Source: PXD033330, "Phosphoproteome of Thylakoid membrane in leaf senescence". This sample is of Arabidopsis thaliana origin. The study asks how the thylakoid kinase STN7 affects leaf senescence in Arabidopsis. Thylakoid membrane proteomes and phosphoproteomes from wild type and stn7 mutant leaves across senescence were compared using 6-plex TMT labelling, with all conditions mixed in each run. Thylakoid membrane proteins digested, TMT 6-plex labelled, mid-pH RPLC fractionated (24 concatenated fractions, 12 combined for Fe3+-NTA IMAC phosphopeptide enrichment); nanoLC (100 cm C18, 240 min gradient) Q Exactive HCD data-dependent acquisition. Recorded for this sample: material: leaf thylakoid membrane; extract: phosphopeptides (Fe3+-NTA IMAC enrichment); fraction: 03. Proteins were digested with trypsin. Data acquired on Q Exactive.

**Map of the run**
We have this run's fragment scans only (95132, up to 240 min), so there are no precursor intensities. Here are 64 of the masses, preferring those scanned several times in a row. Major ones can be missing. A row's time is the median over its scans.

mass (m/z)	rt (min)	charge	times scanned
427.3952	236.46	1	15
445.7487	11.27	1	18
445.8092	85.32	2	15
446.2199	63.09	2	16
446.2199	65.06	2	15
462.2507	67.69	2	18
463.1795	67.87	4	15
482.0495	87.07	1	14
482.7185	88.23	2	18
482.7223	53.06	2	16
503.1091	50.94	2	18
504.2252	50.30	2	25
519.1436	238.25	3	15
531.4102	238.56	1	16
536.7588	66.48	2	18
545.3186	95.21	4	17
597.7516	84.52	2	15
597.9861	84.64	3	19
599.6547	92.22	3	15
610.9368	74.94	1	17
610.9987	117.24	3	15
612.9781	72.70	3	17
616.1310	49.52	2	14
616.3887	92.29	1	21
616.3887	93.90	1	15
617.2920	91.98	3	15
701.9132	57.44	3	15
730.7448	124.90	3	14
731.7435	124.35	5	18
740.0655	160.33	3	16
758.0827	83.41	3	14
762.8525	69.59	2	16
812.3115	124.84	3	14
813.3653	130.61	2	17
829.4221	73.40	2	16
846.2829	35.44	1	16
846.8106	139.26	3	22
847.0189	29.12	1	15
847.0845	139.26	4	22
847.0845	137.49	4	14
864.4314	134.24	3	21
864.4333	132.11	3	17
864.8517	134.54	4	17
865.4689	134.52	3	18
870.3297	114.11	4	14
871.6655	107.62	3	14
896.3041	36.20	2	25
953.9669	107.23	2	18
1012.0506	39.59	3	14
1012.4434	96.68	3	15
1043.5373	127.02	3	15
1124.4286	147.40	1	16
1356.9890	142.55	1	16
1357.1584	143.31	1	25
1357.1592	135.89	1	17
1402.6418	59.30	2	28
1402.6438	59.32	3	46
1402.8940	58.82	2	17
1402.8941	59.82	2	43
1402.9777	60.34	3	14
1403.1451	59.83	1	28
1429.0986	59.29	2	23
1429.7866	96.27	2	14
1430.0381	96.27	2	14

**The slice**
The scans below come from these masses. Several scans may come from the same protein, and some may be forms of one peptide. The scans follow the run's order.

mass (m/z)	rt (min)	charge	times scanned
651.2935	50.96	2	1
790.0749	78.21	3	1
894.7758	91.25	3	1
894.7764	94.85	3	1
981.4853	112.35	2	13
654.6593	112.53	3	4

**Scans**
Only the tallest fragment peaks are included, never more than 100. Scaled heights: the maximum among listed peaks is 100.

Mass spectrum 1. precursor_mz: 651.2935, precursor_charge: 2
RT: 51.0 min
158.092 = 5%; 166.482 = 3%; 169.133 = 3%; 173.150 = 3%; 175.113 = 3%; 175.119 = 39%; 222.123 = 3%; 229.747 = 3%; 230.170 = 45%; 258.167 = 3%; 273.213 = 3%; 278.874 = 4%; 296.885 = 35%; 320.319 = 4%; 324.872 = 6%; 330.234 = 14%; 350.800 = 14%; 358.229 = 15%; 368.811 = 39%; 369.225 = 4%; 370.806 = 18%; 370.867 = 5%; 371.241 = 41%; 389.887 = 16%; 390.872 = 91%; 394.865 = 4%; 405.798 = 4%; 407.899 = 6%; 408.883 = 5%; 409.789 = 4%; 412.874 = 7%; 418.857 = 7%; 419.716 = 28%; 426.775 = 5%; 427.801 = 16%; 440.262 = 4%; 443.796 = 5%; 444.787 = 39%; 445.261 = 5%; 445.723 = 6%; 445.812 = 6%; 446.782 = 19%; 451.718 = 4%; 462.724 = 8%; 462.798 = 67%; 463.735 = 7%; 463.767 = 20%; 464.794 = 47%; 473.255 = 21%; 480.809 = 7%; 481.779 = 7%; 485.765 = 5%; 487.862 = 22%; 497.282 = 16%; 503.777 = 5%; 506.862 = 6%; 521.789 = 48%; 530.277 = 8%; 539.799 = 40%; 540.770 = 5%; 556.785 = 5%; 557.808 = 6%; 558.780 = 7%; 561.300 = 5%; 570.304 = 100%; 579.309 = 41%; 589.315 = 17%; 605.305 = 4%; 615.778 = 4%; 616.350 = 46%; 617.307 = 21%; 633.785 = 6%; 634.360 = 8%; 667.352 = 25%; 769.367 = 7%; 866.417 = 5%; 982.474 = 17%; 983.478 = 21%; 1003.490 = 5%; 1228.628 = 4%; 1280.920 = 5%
Peaks accounted for: 158.092 (y1-NH3) | 175.119 (y1) | 230.170 (cleaved tag) | 330.234 (a1) | 358.229 (b1) | 371.241 (y3) | 440.262 (y4-H3PO4) | 445.261 (a2) | 473.255 (b2) | 530.277 (b3) | 589.315 (a4) | 617.307 (b4)
Candidates:
* [TMT6plex]-QDGSM[Oxidation]S[Phospho]PVR	85%
* [TMT6plex]-QDGS[Phospho]M[Oxidation]SPVR	5%

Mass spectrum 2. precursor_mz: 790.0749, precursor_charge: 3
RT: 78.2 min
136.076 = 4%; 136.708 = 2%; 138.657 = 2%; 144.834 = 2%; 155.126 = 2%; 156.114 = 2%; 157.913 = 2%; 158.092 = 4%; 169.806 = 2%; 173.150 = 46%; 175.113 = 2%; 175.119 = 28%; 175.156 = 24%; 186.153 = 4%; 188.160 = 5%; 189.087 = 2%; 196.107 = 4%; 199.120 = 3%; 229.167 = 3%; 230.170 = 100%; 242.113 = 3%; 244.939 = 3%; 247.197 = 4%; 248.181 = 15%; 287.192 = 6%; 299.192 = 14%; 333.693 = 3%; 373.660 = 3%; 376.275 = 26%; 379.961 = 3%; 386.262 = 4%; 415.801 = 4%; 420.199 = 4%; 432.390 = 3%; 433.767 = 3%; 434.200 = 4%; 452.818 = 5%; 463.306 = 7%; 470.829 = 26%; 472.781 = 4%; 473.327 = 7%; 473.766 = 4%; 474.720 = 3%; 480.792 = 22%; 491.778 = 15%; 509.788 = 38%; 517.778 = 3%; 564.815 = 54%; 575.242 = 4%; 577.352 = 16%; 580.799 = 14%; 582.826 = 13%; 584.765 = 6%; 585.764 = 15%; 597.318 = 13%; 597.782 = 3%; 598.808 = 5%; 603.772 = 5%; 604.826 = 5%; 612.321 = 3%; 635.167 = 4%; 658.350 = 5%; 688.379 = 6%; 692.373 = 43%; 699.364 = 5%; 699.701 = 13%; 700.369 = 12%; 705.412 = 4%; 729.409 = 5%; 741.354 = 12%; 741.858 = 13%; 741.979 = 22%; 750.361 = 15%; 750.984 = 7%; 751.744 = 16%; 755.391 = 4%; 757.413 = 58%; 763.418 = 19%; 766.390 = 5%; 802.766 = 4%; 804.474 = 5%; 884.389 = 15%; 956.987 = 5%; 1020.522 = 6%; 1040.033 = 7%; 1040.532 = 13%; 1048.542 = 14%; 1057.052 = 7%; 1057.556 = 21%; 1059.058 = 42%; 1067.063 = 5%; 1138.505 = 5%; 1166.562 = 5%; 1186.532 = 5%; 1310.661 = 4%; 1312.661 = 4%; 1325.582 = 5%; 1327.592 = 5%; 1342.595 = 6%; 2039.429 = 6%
Peaks accounted for: 230.170 (cleaved tag) | 376.275 (y1) | 463.306 (y2) | 480.792 (y6++) | 577.352 (y3) | 658.350 (y9-NH3++) | 688.379 (y4-NH3) | 705.412 (y4) | 757.413 (precursor-H3PO4+++) | 766.390 (y11-NH3++) | 804.474 (y5) | 1310.661 (b10-H3PO4)
Candidates:
* [TMT6plex]-S[Phospho]PGRLSEEQDRVQNSK[TMT6plex]	85%
* something else	15%

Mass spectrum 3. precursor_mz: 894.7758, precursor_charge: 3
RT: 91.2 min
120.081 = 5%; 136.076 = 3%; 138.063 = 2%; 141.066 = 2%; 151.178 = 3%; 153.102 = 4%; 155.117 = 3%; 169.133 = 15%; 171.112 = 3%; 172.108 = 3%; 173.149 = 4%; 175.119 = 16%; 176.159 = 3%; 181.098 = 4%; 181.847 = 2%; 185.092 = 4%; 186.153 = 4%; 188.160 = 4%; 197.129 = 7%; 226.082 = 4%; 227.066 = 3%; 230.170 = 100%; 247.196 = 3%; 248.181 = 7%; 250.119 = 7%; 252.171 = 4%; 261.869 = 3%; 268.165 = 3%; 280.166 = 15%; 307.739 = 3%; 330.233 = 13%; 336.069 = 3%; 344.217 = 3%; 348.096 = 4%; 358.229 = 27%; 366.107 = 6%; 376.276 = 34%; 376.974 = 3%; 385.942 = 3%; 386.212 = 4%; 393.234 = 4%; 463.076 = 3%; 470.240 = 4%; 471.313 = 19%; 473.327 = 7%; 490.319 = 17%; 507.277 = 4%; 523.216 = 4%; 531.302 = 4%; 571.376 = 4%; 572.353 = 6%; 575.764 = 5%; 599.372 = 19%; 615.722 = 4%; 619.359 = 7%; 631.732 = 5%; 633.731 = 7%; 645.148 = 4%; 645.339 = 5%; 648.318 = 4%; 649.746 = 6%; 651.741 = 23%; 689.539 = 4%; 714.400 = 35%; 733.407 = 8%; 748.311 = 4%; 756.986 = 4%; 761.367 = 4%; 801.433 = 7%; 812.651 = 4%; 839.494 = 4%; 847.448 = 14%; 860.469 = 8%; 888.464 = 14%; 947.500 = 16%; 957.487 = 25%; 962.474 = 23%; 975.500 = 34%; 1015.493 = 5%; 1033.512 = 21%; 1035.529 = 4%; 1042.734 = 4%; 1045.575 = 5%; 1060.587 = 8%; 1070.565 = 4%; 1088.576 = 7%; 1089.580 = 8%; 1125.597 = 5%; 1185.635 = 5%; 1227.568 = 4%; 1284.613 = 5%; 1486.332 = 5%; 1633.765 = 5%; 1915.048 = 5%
Peaks accounted for: 169.133 (internal-PV-CO) | 171.112 (internal-VA) | 185.092 (internal-PS) | 197.129 (internal-PV) | 230.170 (cleaved tag) | 268.165 (internal-PVA) | 330.233 (a1) | 348.096 (internal-PST[Phospho]-H2O) | 358.229 (b1) | 366.107 (internal-PST[Phospho]) | 376.276 (y1) | 471.313 (b2) | 490.319 (y2) | 571.376 (a3) | 599.372 (b3) | 619.359 (y3) | 714.400 (b4) | 733.407 (y4) | 801.433 (b5) | 847.448 (y5) | 860.469 (a6) | 888.464 (b6) | 947.500 (a7) | 957.487 (b7-H2O) | 962.474 (y6) | 975.500 (b7) | 1015.493 (y7-H2O) | 1033.512 (y7) | 1060.587 (a8) | 1070.565 (b8-H2O) | 1088.576 (b8) | 1089.580 (b8 iso1) | 1185.635 (b9)
Candidates:
* [TMT6plex]-QLQDSSSLPST[Phospho]PVADNNENK[TMT6plex]	85%
* [TMT6plex]-QLQDSSSLPS[Phospho]TPVADNNENK[TMT6plex]	15%

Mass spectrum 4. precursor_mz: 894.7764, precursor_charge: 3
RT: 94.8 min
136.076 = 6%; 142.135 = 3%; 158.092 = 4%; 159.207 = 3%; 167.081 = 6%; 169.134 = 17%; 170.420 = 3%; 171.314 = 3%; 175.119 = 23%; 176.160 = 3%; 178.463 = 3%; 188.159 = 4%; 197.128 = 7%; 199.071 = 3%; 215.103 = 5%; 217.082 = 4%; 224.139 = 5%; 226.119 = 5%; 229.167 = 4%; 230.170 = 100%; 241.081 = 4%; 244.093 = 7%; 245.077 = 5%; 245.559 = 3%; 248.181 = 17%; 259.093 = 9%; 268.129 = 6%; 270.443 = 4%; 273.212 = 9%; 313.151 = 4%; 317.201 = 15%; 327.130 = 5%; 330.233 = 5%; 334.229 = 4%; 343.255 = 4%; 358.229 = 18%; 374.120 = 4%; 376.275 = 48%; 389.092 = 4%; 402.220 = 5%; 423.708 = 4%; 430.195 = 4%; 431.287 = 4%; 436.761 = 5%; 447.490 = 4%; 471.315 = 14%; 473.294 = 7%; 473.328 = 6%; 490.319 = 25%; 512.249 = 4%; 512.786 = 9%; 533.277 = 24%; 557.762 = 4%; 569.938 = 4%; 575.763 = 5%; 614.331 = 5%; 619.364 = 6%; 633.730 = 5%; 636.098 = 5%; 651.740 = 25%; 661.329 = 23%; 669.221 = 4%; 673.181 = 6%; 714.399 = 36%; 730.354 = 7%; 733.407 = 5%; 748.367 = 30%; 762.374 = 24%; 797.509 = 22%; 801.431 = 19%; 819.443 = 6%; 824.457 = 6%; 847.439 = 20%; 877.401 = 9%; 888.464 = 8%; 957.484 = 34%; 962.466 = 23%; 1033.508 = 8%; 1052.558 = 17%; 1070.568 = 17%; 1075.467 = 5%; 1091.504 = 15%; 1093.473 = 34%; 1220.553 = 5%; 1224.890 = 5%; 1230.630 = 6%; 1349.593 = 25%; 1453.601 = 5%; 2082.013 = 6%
Same precursor as scan 3, but 4 min later. A modification may sit on another residue here, which would move the fragments between the two sites. Shared peaks include scan 3's b6, y1, y2, y3, y4, y5, y6 and y7.
Peaks accounted for: 230.170 (cleaved tag) | 330.233 (a1) | 358.229 (b1) | 376.275 (y1) | 471.315 (b2) | 473.294 (y2-NH3) | 490.319 (y2) | 619.364 (y3) | 714.399 (b4) | 733.407 (y4) | 801.431 (b5) | 847.439 (y5) | 888.464 (b6) | 957.484 (b7-H3PO4) | 962.466 (y6) | 1033.508 (y7) | 1070.568 (b8-H3PO4)
Candidates:
* [TMT6plex]-QLQDSSS[Phospho]LPSTPVADNNENK[TMT6plex]	65%
* [TMT6plex]-QLQDSSSLPST[Phospho]PVADNNENK[TMT6plex]	25%
* [TMT6plex]-QLQDSSSLPS[Phospho]TPVADNNENK[TMT6plex]	5%

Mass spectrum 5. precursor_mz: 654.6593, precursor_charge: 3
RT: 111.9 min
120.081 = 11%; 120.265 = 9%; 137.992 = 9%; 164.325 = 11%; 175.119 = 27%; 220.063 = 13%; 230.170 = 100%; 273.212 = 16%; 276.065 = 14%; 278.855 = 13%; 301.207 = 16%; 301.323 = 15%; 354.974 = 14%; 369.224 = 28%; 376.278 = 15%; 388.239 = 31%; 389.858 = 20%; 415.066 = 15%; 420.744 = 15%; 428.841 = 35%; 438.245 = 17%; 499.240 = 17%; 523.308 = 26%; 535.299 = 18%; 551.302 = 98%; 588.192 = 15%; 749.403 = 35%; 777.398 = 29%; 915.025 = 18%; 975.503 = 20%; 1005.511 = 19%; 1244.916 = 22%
Peaks accounted for: 175.119 (y1) | 230.170 (cleaved tag) | 273.212 (a1) | 301.207 (b1) | 369.224 (y3) | 388.239 (b2) | 438.245 (y4-H3PO4) | 523.308 (a3) | 535.299 (y5-H3PO4) | 551.302 (b3) | 749.403 (a5) | 777.398 (b5) | 1005.511 (b7)
Candidates:
* [TMT6plex]-ASYPEIDVQPPS[Phospho]PPR	99%

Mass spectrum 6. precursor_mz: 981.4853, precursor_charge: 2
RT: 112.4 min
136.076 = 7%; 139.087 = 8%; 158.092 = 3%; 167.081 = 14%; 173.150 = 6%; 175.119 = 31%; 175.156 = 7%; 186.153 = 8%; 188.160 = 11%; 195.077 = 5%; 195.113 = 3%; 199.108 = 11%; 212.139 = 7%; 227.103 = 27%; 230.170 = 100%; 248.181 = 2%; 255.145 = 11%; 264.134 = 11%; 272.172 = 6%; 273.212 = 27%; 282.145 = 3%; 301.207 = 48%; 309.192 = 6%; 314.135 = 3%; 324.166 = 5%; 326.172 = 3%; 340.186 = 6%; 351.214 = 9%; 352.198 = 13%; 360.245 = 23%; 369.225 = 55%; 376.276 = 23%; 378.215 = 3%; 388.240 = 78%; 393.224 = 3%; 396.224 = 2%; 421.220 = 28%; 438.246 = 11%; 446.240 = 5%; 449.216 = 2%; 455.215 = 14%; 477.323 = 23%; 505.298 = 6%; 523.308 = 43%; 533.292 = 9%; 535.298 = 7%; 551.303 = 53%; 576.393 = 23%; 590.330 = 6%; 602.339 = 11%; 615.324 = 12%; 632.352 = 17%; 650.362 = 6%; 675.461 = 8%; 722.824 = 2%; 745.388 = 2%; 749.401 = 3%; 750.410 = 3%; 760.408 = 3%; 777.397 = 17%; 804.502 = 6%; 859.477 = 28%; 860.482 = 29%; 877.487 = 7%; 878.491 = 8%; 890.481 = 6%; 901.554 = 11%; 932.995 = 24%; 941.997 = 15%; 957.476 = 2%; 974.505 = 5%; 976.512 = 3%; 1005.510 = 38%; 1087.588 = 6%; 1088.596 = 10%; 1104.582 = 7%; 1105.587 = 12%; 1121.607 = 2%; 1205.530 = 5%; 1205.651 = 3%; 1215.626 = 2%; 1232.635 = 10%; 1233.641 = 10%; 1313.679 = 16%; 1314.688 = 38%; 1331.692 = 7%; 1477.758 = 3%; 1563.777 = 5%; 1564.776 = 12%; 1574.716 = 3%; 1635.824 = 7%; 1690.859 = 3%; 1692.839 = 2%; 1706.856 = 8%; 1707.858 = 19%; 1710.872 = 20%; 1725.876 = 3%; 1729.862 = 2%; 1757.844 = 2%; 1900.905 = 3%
Same neutral mass as scan 5, in a different charge state and at about the same time. Recurring here: scan 5's b1, b2, b3, b5, b7, y1 and y3.
Peaks accounted for: 136.076 (imm Y) | 158.092 (y1-NH3) | 175.119 (y1) | 195.113 (internal-PP) | 199.108 (internal-PE-CO) | 227.103 (internal-PE) | 230.170 (cleaved tag) | 255.145 (y2-NH3) | 272.172 (y2) | 273.212 (a1) | 301.207 (b1) | 340.186 (internal-PEI) | 351.214 (y3-H2O) | 352.198 (y3-NH3) | 360.245 (a2) | 369.225 (y3) | 388.240 (b2) | 438.246 (y4-H3PO4) | 455.215 (internal-PEID) | 523.308 (a3) | 533.292 (b3-H2O) | 535.298 (y5-H3PO4) | 551.303 (b3) | 632.352 (y6-H3PO4) | 749.401 (a5) | 760.408 (y7-H3PO4) | 777.397 (b5) | 859.477 (y8-H3PO4) | 860.482 (y8-H3PO4 iso1) | 890.481 (b6) | 974.505 (y9-H3PO4) | 1005.510 (b7) | 1087.588 (y10-H3PO4) | 1104.582 (b8) | 1232.635 (b9) | 1233.641 (b9 iso1) | 1313.679 (y12-H3PO4) | 1563.777 (y14-H3PO4) | 1574.716 (y13)
Candidates:
* [TMT6plex]-ASYPEIDVQPPS[Phospho]PPR	99%

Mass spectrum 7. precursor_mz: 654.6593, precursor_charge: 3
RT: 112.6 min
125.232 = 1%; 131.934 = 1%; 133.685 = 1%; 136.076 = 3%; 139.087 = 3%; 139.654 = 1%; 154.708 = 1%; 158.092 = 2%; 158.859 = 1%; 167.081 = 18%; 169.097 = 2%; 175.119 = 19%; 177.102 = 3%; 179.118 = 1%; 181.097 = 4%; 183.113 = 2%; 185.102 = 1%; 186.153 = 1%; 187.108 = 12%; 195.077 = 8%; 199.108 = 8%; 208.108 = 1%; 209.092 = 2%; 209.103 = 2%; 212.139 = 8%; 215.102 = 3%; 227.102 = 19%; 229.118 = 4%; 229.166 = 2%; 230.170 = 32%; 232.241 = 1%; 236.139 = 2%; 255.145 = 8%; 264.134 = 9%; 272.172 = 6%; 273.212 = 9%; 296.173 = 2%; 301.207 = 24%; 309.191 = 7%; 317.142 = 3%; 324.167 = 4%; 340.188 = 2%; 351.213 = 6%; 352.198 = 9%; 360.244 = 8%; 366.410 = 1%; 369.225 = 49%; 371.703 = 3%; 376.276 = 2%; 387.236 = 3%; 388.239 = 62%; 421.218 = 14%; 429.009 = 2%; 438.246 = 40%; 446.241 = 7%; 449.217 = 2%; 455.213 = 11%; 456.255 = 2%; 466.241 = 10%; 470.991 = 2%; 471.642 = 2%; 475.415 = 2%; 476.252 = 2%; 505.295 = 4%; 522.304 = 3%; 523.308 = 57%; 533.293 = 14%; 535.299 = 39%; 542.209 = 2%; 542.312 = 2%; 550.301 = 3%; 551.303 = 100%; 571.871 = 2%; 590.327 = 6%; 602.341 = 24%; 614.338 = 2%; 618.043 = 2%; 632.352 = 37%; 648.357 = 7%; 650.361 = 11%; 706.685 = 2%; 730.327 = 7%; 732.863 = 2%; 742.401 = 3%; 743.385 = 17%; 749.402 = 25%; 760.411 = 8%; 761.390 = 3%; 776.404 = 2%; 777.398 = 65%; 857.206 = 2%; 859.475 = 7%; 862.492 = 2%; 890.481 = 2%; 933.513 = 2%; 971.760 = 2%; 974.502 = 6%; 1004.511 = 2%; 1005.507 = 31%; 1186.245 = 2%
Same precursor as scan 5. The peaks in common include that scan's b1, b2, b3, b5, b7, y1 and y3.
Peaks accounted for: 136.076 (imm Y) | 158.092 (y1-NH3) | 175.119 (y1) | 187.108 (internal-DV-CO) | 199.108 (internal-PE-CO) | 209.092 (internal-PE-H2O) | 215.102 (internal-DV) | 227.102 (internal-PE) | 229.118 (internal-ID) | 230.170 (cleaved tag) | 255.145 (y2-NH3) | 272.172 (y2) | 273.212 (a1) | 301.207 (b1) | 317.142 (y5++) | 340.188 (internal-PEI) | 351.213 (y3-H2O) | 352.198 (y3-NH3) | 360.244 (a2) | 369.225 (y3) | 388.239 (b2) | 438.246 (y4-H3PO4) | 455.213 (internal-PEID) | 523.308 (a3) | 533.293 (b3-H2O) | 535.299 (y5-H3PO4) | 551.303 (b3) | 632.352 (y6-H3PO4) | 648.357 (b4) | 730.327 (y6) | 749.402 (a5) | 760.411 (y7-H3PO4) | 777.398 (b5) | 859.475 (y8-H3PO4) | 862.492 (a6) | 890.481 (b6) | 974.502 (y9-H3PO4) | 1005.507 (b7)
Candidates:
* [TMT6plex]-ASYPEIDVQPPS[Phospho]PPR	99%

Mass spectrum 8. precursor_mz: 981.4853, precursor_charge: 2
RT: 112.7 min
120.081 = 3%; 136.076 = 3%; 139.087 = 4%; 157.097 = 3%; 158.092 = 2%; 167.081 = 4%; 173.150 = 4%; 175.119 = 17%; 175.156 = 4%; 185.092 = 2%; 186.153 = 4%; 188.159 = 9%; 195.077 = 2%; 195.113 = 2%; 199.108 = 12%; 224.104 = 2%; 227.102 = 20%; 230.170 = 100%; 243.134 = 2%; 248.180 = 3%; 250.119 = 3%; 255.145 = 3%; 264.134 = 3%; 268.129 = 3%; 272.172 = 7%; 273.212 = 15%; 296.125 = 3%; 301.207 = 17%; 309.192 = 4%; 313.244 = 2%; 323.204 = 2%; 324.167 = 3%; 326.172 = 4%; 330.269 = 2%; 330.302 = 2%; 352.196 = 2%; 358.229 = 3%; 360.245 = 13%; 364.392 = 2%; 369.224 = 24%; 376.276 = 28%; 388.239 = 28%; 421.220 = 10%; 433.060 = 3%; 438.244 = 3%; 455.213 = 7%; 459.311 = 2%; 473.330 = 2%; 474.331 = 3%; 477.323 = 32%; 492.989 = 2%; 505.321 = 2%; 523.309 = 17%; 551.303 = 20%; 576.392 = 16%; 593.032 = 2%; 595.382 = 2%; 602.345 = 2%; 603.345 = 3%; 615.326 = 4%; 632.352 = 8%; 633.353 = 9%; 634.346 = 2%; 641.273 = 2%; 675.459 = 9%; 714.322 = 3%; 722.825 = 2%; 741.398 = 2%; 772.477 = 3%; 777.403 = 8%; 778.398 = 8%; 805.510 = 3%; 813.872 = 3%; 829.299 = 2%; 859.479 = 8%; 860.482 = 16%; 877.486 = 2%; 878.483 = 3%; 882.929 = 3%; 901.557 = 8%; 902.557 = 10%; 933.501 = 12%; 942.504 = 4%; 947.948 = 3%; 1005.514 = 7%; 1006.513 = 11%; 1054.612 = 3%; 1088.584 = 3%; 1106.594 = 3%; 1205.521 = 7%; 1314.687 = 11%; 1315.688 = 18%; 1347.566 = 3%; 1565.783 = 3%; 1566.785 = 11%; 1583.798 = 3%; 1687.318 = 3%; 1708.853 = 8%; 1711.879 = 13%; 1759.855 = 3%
Same precursor as scan 6 and at about the same time. The peaks in common include that scan's b1, b2, b3, b5, b7, y1, y2 and y3.
Peaks accounted for: 136.076 (imm Y) | 158.092 (y1-NH3) | 175.119 (y1) | 230.170 (cleaved tag) | 255.145 (y2-NH3) | 272.172 (y2) | 273.212 (a1) | 301.207 (b1) | 352.196 (y3-NH3) | 360.245 (a2) | 369.224 (y3) | 388.239 (b2) | 438.244 (y4-H3PO4) | 455.213 (internal-PEID) | 523.309 (a3) | 551.303 (b3) | 632.352 (y6-H3PO4) | 777.403 (b5) | 859.479 (y8-H3PO4) | 1005.514 (b7)
Candidates:
* [TMT6plex]-ASYPEIDVQPPS[Phospho]PPR	99%

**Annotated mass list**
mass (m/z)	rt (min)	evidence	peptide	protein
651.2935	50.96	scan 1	[TMT6plex]-QDGSM[Oxidation]S[Phospho]PVR (site uncertain)	srm102
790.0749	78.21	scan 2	[TMT6plex]-S[Phospho]PGRLSEEQDRVQNSK[TMT6plex]	srm102
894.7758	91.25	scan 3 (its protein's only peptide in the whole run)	[TMT6plex]-QLQDSSSLPST[Phospho]PVADNNENK[TMT6plex] (site uncertain)	HIT zinc finger and PAPA-1-like domain-containing protein (Q9C7X2) (rests on one peptide)
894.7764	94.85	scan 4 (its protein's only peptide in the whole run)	[TMT6plex]-QLQDSSS[Phospho]LPSTPVADNNENK[TMT6plex] (site uncertain)	HIT zinc finger and PAPA-1-like domain-containing protein (Q9C7X2) (rests on one peptide)
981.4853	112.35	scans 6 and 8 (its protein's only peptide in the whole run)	[TMT6plex]-ASYPEIDVQPPS[Phospho]PPR	MTA (rests on one peptide)
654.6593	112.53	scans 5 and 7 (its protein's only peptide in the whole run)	[TMT6plex]-ASYPEIDVQPPS[Phospho]PPR	MTA (rests on one peptide)

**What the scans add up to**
- Scans 1 and 2: 2 peptides of SRM102 (srm102, Q9FYB2). These scans cover residues 571-579 and 659-674 of its 894 residues.